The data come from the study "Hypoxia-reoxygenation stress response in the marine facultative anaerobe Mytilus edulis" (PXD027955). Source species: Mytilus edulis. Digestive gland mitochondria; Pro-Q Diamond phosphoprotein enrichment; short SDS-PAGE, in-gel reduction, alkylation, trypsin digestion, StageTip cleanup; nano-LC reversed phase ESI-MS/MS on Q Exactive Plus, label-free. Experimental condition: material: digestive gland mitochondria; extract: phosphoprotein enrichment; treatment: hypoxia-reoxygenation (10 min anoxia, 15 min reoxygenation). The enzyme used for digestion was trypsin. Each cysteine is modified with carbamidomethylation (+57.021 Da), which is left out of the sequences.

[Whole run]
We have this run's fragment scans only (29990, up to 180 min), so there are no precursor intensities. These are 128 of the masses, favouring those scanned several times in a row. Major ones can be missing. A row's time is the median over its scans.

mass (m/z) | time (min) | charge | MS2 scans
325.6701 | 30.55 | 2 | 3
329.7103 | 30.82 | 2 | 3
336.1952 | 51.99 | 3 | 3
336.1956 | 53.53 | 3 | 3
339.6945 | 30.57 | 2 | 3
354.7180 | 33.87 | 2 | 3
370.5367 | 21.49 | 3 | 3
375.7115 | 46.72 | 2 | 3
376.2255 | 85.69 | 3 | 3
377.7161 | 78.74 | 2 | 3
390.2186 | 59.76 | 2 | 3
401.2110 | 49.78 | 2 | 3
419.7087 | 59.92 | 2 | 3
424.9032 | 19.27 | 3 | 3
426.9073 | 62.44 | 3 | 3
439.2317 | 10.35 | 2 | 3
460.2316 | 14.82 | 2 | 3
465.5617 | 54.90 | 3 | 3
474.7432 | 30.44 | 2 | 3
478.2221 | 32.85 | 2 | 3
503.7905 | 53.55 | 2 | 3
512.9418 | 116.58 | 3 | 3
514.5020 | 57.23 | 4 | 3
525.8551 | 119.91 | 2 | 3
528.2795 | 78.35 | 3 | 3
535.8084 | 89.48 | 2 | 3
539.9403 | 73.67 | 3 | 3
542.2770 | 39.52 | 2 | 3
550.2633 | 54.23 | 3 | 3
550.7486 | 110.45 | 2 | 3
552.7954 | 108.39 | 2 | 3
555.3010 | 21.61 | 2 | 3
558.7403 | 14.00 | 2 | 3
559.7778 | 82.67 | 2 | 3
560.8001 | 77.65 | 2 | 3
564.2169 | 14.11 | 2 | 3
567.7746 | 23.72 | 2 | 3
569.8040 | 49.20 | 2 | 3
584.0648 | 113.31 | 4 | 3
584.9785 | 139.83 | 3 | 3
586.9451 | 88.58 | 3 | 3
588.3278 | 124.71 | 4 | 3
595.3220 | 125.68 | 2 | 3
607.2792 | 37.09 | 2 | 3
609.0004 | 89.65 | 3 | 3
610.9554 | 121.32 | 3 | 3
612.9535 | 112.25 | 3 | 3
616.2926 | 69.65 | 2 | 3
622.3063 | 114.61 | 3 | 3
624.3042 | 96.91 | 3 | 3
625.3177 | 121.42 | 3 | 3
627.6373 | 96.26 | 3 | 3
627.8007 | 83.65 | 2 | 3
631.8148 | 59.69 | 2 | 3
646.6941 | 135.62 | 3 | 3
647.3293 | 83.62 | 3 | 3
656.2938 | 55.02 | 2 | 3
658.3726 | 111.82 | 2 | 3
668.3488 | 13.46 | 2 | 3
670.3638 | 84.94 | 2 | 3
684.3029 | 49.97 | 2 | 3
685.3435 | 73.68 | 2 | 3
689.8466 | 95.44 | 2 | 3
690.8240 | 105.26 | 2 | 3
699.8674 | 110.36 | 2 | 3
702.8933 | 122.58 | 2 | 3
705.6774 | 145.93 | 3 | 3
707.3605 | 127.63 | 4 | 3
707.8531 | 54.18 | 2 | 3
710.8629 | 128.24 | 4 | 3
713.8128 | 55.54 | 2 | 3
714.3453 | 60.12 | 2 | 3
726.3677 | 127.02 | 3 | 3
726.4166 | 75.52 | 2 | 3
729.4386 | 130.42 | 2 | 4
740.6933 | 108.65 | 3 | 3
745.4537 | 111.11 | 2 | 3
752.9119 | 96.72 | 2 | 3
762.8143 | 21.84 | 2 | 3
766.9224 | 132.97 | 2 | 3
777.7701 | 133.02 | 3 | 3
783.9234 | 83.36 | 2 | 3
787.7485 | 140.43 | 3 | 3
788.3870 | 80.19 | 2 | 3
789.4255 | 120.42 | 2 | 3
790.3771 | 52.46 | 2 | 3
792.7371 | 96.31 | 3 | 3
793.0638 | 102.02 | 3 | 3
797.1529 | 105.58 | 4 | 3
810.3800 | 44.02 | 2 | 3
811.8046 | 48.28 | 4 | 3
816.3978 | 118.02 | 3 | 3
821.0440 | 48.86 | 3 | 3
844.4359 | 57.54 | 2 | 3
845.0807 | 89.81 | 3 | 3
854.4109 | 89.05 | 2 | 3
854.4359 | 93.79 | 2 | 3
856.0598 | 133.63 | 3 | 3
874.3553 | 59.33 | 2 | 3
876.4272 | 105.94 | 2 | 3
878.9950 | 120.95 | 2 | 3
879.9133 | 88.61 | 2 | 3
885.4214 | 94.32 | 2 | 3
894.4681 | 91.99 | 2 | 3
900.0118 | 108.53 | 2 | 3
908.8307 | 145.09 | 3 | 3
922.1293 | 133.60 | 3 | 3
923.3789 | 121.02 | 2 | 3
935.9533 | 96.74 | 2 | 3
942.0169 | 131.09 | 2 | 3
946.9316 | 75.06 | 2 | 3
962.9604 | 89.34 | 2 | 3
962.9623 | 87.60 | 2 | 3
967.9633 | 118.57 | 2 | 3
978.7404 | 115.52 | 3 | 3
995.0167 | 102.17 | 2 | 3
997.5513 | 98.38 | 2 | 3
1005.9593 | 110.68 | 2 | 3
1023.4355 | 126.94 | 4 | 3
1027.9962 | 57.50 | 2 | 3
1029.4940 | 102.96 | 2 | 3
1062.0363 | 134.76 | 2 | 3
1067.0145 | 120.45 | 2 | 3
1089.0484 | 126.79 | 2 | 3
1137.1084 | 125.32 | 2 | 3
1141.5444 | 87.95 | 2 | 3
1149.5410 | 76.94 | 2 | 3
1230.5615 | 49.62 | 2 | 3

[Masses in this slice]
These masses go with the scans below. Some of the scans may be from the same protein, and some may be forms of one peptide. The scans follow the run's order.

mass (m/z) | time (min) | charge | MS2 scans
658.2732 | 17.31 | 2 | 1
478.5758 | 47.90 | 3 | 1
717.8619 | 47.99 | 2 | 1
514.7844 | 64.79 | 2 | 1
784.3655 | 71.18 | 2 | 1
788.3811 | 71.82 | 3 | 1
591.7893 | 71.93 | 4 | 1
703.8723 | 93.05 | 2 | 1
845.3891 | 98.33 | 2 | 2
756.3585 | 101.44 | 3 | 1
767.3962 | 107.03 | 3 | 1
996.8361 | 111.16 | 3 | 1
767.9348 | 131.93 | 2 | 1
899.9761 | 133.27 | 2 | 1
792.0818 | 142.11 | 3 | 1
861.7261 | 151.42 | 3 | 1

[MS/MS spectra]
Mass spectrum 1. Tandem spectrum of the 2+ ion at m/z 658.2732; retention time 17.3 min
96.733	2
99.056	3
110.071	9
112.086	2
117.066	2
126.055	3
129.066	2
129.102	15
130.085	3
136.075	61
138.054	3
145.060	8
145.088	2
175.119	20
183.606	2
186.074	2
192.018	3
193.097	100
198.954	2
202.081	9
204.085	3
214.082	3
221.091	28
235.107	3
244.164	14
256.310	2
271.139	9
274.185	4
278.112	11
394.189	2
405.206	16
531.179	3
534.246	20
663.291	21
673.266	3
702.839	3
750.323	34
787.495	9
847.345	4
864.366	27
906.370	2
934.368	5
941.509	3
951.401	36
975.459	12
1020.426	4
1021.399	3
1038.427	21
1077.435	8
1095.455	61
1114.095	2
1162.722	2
Assigned peaks:
imm R-NH3 112.09
int. GS-CO 117.07
imm Y 136.08
int. GS 145.06
y1 175.12
a2 193.10
int. SN 202.08
b2 221.09
b3 278.11
y3 405.21
y4 534.25
y5 663.29
y6 750.32
y7-NH3 847.35
y7 864.37
y8-NH3 934.37
y8 951.40
y9-H2O 1020.43
y9-NH3 1021.40
y9 1038.43
y10-H2O 1077.44
y10 1095.46
Leading candidate: GYGSSNSEETER (prob. 0.99)

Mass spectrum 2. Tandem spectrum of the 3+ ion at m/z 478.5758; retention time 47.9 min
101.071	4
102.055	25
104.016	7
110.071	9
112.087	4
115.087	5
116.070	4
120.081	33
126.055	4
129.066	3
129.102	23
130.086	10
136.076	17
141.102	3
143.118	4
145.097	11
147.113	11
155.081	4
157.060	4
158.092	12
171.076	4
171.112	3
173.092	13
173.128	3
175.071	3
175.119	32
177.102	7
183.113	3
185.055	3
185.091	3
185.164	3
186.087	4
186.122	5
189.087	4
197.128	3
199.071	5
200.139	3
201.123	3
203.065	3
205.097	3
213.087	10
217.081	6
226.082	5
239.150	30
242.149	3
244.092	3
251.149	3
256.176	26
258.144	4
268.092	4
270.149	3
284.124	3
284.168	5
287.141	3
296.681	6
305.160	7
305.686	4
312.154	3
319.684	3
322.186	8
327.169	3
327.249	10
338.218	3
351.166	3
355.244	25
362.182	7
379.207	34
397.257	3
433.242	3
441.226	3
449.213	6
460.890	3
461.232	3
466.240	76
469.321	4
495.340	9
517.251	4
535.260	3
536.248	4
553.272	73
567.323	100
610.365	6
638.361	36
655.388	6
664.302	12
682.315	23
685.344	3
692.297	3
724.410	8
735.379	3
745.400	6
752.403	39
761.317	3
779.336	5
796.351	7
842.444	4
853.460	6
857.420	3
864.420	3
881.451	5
Assigned peaks:
imm E 102.06
imm R-NH3 112.09
b2-NH3 2+ 120.08
int. SS-H2O 157.06
y1-NH3 158.09
int. SS 175.07
y1 175.12
int. GF-CO 177.10
int. PD-CO 185.09
int. AN 186.09
int. ES-CO 189.09
int. VP 197.13
int. ES-H2O 199.07
int. GF 205.10
int. PD 213.09
int. ES 217.08
int. NE-H2O 226.08
b2-NH3 239.15
int. NE 244.09
b2 256.18
int. PDA 284.12
b5 2+ 284.17
y2-NH3 305.16
int. VPD 312.15
b6 2+ 319.68
y2 322.19
a3 327.25
b3-NH3 338.22
b3 355.24
y3-NH3 362.18
y3 379.21
b8 2+ 441.23
y4-NH3 449.21
y4 466.24
y5-H2O 535.26
y5-NH3 536.25
y5 553.27
b5 567.32
a6 610.37
b6 638.36
y6-H2O 664.30
y6 682.32
a7 724.41
b7-NH3 735.38
b7 752.40
y7-NH3 779.34
y7 796.35
b8-NH3 864.42
b8 881.45
Leading candidate: VRVPDANESSGFR (prob. 0.99)

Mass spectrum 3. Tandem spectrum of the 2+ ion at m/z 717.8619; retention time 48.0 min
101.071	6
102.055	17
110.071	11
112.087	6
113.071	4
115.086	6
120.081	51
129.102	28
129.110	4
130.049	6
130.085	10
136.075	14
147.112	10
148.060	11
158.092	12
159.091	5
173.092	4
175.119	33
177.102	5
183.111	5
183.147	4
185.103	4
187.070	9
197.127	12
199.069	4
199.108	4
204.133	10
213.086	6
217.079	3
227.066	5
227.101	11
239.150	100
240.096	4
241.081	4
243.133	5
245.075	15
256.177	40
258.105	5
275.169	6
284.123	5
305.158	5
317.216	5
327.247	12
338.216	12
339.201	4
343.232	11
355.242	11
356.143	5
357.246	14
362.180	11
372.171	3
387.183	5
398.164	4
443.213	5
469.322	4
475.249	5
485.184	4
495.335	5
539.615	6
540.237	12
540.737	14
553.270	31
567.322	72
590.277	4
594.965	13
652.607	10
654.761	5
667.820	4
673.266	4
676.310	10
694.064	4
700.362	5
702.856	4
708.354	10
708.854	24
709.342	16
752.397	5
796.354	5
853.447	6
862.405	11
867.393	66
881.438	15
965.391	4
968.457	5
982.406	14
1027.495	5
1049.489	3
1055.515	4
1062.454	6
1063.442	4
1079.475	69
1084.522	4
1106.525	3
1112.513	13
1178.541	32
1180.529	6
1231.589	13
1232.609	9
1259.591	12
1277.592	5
Assigned peaks:
imm E 102.06
imm R-NH3 112.09
imm F 120.08
y1-NH3 158.09
y1 175.12
int. DA 187.07
int. VP 197.13
int. ES-H2O 199.07
int. PD 213.09
int. ES 217.08
b2-NH3 239.15
b2 256.18
int. PDA 284.12
y2-NH3 305.16
a3 327.25
b3-NH3 338.22
b3 355.24
y3-NH3 362.18
int. PDAN 398.16
y10 2+ 540.24
y10 2+ iso1 540.74
y5 553.27
b5 567.32
y12 2+ 667.82
precursor-H2O 2+ 708.35
precursor-NH3 2+ 708.85
b7 752.40
y7 796.35
a8 853.45
y8 867.39
b8 881.44
y9-NH3 965.39
b9 968.46
y9 982.41
b10 1055.52
y10-NH3 1062.45
y10 1079.48
b11 1112.51
y11 1178.54
b12 1259.59
Leading candidate: VRVPDANESSGFR with an M+1 precursor (prob. 0.99)

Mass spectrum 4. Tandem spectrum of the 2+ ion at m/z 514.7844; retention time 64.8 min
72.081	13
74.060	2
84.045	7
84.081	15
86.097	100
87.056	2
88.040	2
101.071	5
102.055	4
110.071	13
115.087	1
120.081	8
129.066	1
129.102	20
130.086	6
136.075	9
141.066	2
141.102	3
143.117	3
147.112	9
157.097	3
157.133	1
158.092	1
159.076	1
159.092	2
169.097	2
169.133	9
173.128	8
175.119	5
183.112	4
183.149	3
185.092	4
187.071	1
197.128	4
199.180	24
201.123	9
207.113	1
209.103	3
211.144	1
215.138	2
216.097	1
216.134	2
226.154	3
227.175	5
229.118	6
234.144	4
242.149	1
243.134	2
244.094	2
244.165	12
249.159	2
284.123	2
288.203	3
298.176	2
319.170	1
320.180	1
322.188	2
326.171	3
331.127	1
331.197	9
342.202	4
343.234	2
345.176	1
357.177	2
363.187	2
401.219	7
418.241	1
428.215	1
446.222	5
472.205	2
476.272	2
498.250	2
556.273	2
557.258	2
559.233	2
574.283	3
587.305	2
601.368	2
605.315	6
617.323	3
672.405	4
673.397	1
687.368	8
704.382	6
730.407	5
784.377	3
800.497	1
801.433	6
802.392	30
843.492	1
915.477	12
Assigned peaks:
imm Q-NH3 84.05
imm K-NH3 84.08
imm L/I 86.10
imm D 88.04
imm Q 101.07
y1-H2O 129.10
y1-NH3 130.09
y1 147.11
int. SP-CO 157.10
int. SP 185.09
a2 199.18
int. LD-CO 201.12
int. QD-CO 216.10
y2-H2O 226.15
b2 227.18
int. LD 229.12
int. LQ 242.15
int. QD 244.09
y2 244.17
int. QDS 331.13
y3 331.20
b3 342.20
int. DLQ 357.18
y4-H2O 428.22
y4 446.22
int. DLQD 472.21
y5-H2O 556.27
y5-NH3 557.26
y5 574.28
y6 687.37
y7-H2O 784.38
y7 802.39
y8 915.48
Leading candidate: ILDLQDSPK (prob. 0.99)

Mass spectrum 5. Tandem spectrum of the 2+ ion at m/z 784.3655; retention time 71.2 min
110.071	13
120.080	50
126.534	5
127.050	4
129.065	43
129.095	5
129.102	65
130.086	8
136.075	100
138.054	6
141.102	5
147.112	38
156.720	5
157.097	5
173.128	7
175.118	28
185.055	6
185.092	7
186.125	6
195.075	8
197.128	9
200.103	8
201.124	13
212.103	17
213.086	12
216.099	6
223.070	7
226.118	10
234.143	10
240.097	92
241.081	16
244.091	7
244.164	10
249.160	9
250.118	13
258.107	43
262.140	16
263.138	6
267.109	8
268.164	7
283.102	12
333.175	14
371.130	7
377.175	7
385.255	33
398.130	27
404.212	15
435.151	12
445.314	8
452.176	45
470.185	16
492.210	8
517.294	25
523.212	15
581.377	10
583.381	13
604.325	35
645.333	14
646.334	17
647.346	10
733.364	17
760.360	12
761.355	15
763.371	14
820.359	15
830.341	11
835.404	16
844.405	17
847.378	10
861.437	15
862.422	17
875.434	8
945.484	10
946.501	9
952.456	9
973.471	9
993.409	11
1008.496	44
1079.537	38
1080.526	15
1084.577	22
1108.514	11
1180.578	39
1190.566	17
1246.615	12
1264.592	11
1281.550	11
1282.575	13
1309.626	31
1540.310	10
Assigned peaks:
imm F 120.08
y1-H2O 129.10
y1-NH3 130.09
y1 147.11
b2-H2O 240.10
b2-NH3 241.08
b2 258.11
y2 262.14
y3 333.18
y4 404.21
b4-H2O 470.19
int. FQES 492.21
y5 517.29
y6 604.33
y7 733.36
y8-NH3 844.41
y8 861.44
y9 1008.50
y10 1079.54
y11 1180.58
y12 1309.63
Leading candidate: EQETAFQESLAADK with an M+1 precursor (prob. 0.99)

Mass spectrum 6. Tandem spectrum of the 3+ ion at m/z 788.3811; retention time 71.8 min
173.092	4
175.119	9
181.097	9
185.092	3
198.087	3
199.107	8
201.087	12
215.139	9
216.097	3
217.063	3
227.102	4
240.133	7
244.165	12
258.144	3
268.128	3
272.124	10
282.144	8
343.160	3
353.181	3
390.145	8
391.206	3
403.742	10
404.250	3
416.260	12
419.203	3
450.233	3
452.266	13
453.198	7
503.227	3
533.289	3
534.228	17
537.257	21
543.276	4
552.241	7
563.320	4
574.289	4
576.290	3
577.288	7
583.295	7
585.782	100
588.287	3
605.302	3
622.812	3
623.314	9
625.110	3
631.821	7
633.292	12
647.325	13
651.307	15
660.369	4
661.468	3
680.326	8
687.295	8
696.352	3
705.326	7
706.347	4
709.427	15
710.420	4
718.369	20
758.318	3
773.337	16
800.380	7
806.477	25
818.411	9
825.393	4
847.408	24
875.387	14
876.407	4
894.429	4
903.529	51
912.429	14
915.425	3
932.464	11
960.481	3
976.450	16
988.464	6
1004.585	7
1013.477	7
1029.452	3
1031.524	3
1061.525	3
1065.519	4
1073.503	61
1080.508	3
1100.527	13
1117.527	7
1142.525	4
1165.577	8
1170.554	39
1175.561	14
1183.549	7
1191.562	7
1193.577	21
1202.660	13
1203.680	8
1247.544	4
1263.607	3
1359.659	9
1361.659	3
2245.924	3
Assigned peaks:
int. EA-CO 173.09
y1 175.12
int. PE-CO 199.11
int. EA 201.09
a2 215.14
int. PE 227.10
int. EAA 272.12
b3-H2O 282.14
b4-H2O 419.20
int. PPEE 453.20
b5-H2O 534.23
y10 2+ 537.26
b5 552.24
y5 576.29
y11 2+ 585.78
b11-H2O 2+ 588.29
a6 623.31
b6-H2O 633.29
y6 647.33
b6 651.31
y7 718.37
y8 847.41
b8 894.43
y9 976.45
y10 1073.50
a11 1165.58
y11 1170.55
b11-H2O 1175.56
b11 1193.58
Leading candidate: ELGHDVKDEGLPPEEAAQMAAR (prob. 0.99)

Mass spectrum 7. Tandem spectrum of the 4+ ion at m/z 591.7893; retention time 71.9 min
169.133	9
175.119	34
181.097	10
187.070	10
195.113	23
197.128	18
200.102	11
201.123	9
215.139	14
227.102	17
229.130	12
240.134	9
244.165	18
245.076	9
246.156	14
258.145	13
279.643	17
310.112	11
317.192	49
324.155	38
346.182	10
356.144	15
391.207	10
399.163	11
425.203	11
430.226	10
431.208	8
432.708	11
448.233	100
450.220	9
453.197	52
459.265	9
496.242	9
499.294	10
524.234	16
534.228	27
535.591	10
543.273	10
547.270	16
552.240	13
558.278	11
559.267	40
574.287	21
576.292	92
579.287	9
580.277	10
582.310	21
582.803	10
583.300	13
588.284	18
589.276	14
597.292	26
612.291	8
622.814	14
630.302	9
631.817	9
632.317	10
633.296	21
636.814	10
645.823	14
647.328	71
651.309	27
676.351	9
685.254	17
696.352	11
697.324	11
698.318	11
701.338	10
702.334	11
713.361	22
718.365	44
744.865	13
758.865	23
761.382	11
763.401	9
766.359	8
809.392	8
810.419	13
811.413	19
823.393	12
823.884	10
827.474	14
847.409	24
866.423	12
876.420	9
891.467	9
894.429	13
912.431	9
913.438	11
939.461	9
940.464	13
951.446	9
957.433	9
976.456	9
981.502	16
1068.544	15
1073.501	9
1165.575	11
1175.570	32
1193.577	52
Assigned peaks:
y1 175.12
int. EG 187.07
int. PP 195.11
int. AQ 200.10
a2 215.14
int. PE 227.10
y2-NH3 229.13
int. DE 245.08
y2 246.16
int. GHD 310.11
y3 317.19
int. PPE 324.16
int. PEE 356.14
y4-NH3 431.21
y4 448.23
int. PPEE 453.20
int. PPEEA 524.23
b5-H2O 534.23
b5 552.24
y5-NH3 559.27
y5 576.29
b11-H2O 2+ 588.28
b11 2+ 597.29
y6-NH3 630.30
b6-H2O 633.30
b12-H2O 2+ 636.81
b12 2+ 645.82
y6 647.33
b6 651.31
y7-NH3 701.34
y7 718.37
b14 2+ 758.87
b15 2+ 823.39
y8 847.41
b8-H2O 876.42
b8 894.43
y9 976.46
y10 1073.50
b11-H2O 1175.57
b11 1193.58
Leading candidate: ELGHDVKDEGLPPEEAAQMAAR with an M+1 precursor (prob. 0.99)

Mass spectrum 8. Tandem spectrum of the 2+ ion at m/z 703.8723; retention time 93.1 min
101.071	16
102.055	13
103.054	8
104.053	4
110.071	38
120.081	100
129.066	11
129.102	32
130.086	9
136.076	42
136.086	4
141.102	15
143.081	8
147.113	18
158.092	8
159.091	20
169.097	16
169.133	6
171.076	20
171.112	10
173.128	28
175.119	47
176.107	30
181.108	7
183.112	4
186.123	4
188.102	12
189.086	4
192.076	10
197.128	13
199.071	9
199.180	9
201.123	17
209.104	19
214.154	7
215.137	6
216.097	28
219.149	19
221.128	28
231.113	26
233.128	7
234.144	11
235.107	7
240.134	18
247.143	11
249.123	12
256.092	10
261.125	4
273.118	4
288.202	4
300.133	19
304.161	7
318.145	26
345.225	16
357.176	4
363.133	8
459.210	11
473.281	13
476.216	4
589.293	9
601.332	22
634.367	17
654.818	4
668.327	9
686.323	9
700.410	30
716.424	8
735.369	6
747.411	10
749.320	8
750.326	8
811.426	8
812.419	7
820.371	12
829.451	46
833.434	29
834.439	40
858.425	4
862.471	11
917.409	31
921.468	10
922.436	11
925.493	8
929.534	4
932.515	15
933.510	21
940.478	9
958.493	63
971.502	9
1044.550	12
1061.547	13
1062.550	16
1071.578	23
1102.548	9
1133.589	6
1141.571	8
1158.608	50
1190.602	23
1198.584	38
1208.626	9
Assigned peaks:
imm Q 101.07
imm E 102.06
imm F 120.08
y1-NH3 158.09
y1 175.12
a2 221.13
b2-H2O 231.11
b2 249.12
y2 288.20
b3-H2O 318.15
int. EVQ 357.18
int. SLEE 459.21
y4 473.28
y6 700.41
y7-NH3 812.42
y7 829.45
y8-H2O 940.48
y8 958.49
y9 1071.58
y10 1158.61
Leading candidate: FTSLEEVQNAIR (prob. 0.90)

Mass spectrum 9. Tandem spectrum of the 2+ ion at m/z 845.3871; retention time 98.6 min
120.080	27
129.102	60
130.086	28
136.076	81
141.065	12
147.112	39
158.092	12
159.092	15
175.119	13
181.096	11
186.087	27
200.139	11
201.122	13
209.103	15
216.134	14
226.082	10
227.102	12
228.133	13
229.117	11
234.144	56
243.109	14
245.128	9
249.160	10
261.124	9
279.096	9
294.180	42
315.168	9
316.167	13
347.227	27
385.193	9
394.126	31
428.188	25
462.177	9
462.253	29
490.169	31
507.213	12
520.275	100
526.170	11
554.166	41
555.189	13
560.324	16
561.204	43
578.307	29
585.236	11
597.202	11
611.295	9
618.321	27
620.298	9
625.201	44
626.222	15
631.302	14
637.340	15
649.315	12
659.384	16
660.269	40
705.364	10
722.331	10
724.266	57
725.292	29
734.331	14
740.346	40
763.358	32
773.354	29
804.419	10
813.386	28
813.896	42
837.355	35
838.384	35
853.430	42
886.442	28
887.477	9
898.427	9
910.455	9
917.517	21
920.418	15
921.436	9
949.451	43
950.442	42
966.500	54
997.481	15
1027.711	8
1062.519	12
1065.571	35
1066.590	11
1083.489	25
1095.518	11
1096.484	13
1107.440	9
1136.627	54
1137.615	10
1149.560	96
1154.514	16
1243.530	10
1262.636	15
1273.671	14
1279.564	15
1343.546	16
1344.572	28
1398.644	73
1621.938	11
Assigned peaks:
imm F 120.08
imm Y 136.08
y1-NH3 158.09
imm W 159.09
y1 175.12
y6 734.33
y7 920.42
y8 1083.49
y9 1154.51
y11 1398.64
Leading candidate: YQPFAYWTNTENR (prob. 0.80); else another sequence or form (prob. 0.20)
Likely interfering peptide: NANQISLWNEPEFK, 2+, precursor 845.42. Ions: y1 147.11, b2 186.09, y2 294.18, b4 428.19, y4 520.28, y5 649.32, y6 763.36, y8 1062.52, y9 1149.56, y10 1262.64

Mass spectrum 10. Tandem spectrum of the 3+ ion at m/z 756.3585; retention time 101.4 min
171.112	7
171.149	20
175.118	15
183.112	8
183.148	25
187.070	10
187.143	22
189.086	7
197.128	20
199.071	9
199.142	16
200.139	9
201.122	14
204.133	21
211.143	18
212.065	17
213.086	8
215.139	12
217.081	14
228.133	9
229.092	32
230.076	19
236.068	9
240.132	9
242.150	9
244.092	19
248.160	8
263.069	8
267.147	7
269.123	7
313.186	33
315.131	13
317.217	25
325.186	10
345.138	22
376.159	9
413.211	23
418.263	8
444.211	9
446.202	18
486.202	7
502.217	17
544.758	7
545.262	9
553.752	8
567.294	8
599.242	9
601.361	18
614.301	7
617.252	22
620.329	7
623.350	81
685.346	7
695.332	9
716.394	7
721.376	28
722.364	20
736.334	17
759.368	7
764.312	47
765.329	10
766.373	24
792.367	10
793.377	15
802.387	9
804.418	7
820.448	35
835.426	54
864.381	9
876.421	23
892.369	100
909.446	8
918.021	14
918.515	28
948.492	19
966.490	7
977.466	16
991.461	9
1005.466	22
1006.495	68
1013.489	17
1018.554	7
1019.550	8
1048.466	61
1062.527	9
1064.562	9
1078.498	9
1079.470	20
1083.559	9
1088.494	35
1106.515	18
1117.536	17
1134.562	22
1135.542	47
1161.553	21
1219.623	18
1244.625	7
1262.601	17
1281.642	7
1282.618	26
Assigned peaks:
y2 204.13
int. GAV 228.13
int. DGG 230.08
b2-NH3 269.12
y3 317.22
b9-H2O 2+ 544.76
b9-H2O 2+ iso1 545.26
b9 2+ 553.75
b5-H2O 599.24
y7 601.36
b5 617.25
y8 716.39
b6 764.31
a7 864.38
y9 876.42
b7 892.37
a8 977.47
y10 991.46
b8 1005.47
y11 1048.47
b9-H2O 1088.49
b9 1106.52
y12 1161.55
y13 1262.60
Leading candidate: ERDESFQITLGDCDGGAVLGK (prob. 0.99)

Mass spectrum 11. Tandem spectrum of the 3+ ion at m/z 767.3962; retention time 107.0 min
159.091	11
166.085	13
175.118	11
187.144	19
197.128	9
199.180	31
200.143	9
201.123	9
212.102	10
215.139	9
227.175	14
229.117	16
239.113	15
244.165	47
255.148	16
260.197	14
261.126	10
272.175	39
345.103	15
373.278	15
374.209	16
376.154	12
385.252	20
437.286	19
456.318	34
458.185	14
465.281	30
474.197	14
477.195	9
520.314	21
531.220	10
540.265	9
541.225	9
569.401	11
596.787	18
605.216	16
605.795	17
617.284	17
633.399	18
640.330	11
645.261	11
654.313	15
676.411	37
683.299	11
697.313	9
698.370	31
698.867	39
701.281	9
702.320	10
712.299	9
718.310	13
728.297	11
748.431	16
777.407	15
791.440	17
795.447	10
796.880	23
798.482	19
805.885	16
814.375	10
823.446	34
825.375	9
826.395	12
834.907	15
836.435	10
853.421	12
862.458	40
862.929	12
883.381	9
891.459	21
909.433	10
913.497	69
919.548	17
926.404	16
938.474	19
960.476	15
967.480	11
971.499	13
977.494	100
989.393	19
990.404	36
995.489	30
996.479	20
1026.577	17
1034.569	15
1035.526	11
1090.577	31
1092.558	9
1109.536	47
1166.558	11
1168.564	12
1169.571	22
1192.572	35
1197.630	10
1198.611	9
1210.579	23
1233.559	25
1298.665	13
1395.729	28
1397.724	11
Assigned peaks: nothing assigned
Leading candidate: no peptide assigned

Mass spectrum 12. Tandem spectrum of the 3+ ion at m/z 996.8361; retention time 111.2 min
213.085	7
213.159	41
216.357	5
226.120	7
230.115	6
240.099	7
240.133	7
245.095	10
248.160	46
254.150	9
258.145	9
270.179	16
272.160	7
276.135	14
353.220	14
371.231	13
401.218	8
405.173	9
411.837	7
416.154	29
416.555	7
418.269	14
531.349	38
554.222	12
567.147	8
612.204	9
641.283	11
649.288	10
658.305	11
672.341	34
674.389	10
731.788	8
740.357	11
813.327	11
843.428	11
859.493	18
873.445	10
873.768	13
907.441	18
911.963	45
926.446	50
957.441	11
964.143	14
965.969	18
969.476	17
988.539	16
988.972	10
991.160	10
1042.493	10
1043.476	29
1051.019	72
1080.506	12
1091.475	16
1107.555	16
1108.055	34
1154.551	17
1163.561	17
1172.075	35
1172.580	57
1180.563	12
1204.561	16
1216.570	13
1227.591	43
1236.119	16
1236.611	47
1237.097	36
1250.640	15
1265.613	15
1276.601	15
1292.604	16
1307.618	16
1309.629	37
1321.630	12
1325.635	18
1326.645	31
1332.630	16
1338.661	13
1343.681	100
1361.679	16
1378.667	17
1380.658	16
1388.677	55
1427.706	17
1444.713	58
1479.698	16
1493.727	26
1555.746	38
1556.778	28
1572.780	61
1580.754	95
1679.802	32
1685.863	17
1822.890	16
Assigned peaks:
b2 213.16
int. QT 230.12
y2 248.16
int. LGT-H2O 254.15
b3 270.18
int. LGT 272.16
int. FQ 276.14
b4-H2O 353.22
b4 371.23
int. FQE 405.17
int. YDH 416.15
y4 418.27
y5 531.35
int. PEEER 641.28
y12 2+ 672.34
y15 2+ 843.43
y8 859.49
y16 2+ 911.96
y17 2+ 969.48
y9 988.54
precursor-NH3 3+ 991.16
y18-NH3 2+ 1042.49
y18 2+ 1051.02
y19 2+ 1107.56
y19 2+ iso1 1108.06
b20-NH3 2+ 1163.56
b20 2+ 1172.08
b20 2+ iso1 1172.58
y21-NH3 2+ 1227.59
y21 2+ 1236.12
y22 2+ 1309.63
b23 2+ 1321.63
y12-NH3 1326.65
y12 1343.68
y24 2+ 1388.68
y13-NH3 1427.71
y13 1444.71
y14-NH3 1555.75
y14 1572.78
y15 1685.86
Leading candidate: VLGTFQEIYDHIQTPEEERGDLAVTK (prob. 0.99)

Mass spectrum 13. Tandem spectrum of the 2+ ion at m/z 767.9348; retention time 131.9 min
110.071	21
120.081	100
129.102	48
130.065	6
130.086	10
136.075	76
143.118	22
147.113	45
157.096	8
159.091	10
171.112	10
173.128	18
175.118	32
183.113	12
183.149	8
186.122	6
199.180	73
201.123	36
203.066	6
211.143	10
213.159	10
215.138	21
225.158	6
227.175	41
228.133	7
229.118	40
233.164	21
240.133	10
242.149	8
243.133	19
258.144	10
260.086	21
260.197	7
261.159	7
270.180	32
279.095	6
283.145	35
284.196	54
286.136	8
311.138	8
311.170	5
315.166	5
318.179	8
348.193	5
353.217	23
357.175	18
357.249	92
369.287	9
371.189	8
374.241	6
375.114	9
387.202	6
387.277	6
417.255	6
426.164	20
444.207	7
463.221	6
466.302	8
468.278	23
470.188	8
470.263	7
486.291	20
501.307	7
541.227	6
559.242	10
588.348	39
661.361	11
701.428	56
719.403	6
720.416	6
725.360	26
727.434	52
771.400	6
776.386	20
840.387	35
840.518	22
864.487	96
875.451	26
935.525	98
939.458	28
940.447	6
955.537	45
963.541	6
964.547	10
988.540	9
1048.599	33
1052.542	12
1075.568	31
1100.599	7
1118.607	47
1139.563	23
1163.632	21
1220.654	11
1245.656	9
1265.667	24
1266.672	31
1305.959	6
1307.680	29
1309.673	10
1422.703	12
Assigned peaks:
imm F 120.08
a2 129.10
y1-NH3 130.09
imm Y 136.08
y1 147.11
b2 157.10
int. IGA 242.15
y2 260.20
b3 270.18
int. GIF 318.18
int. DIGA 357.18
y3 357.25
int. GAIE 371.19
int. FYD 426.16
y4-H2O 468.28
y4 486.29
y7 727.43
y8 840.52
y9 955.54
y10-H2O 1100.60
y10 1118.61
y11 1265.67
y11 iso1 1266.67
Leading candidate: VGIFYDIGAIEPLK (prob. 0.90)

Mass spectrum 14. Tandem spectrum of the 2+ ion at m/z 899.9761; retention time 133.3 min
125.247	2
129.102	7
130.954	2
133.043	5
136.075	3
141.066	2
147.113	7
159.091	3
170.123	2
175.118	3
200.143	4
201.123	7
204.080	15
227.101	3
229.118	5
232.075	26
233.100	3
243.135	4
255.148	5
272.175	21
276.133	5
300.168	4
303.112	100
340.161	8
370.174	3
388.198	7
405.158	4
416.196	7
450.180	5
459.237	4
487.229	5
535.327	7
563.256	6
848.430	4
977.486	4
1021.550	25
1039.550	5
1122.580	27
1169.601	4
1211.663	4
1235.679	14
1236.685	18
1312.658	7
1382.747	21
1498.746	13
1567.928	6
Assigned peaks:
y1-H2O 129.10
a1 133.04
y1 147.11
a2 204.08
b2 232.08
int. QF 276.13
b3 303.11
int. PNQ 340.16
b4 416.20
int. PNQF 487.23
y4 535.33
y8 1021.55
y10 1235.68
y10 iso1 1236.69
y11 1382.75
Leading candidate: CAAIFITPNQFFQLK with an M+1 precursor (prob. 0.99)

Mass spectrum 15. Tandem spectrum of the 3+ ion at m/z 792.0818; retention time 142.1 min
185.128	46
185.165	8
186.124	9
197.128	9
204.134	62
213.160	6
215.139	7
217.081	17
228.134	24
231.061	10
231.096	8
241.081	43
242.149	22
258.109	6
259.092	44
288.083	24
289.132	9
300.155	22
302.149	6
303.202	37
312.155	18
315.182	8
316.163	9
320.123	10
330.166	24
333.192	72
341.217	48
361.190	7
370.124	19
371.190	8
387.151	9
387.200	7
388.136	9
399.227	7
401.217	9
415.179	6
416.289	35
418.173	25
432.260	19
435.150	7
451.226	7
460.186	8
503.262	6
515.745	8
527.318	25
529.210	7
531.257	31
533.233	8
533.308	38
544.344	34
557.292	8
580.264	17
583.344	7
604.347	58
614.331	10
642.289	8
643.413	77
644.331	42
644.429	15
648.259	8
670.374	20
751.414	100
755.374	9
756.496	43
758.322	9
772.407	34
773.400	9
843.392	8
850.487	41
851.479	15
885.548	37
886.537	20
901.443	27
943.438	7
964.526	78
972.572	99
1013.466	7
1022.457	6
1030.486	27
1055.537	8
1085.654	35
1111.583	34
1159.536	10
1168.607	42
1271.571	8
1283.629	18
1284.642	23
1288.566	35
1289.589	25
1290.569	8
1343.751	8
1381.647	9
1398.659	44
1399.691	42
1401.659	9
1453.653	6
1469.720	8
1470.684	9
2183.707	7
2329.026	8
Assigned peaks: nothing assigned
Leading candidate: no peptide assigned

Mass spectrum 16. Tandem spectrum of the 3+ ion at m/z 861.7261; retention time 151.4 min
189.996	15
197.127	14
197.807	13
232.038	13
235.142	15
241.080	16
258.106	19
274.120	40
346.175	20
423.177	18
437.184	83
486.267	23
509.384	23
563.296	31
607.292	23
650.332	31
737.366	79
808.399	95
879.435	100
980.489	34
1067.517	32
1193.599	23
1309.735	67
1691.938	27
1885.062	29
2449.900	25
Assigned peaks: nothing assigned
Leading candidate: not identified

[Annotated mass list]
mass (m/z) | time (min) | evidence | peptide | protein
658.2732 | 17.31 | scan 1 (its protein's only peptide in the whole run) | GYGSSNSEETER | Uncharacterized protein (A0A8S3RRP7) (rests on one peptide)
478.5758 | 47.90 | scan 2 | VRVPDANESSGFR | SLC8A (A0A8S3U1S0)
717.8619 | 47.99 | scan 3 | VRVPDANESSGFR with an M+1 precursor | SLC8A (A0A8S3U1S0)
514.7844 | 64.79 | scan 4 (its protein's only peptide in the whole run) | ILDLQDSPK | Uncharacterized protein (A0A8S3V8P7) (rests on one peptide)
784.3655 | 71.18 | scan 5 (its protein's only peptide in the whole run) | EQETAFQESLAADK with an M+1 precursor | FAF1 (A0A8S3RUB8) (rests on one peptide)
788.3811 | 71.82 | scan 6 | ELGHDVKDEGLPPEEAAQMAAR | SLC8A (A0A8S3U1S0)
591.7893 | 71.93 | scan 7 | ELGHDVKDEGLPPEEAAQMAAR with an M+1 precursor | SLC8A (A0A8S3U1S0)
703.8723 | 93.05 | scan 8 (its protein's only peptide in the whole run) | FTSLEEVQNAIR | RGLG (A0A8S3V631) (rests on one peptide)
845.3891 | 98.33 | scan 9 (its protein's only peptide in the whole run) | YQPFAYWTNTENR (uncertain) | Novel STAND NTPase 3 domain-containing protein (A0A8S3SP09), if the peptide is right (rests on one peptide)
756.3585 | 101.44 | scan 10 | ERDESFQITLGDCDGGAVLGK | SLC8A (A0A8S3U1S0)
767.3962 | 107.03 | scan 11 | unlabelled | -
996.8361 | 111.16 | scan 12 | VLGTFQEIYDHIQTPEEERGDLAVTK | SLC8A (A0A8S3U1S0)
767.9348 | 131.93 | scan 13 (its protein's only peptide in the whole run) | VGIFYDIGAIEPLK | ADP-ribosyl cyclase/cyclic ADP-ribose hydrolase (A0A8S3PPX2) (rests on one peptide)
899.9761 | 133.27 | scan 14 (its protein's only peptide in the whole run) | CAAIFITPNQFFQLK with an M+1 precursor | VWA7 N-terminal domain-containing protein (A0A8S3UQD6) (rests on one peptide)
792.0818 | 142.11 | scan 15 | unlabelled | -
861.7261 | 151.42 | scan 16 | unlabelled | -

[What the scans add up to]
- Scans 2, 3, 6, 7, 10 and 12: 4 peptides of SLC8A (MEDL_51639, A0A8S3U1S0). These scans cover residues 29-41, 223-244, 275-300 and 508-528 of its 762 residues.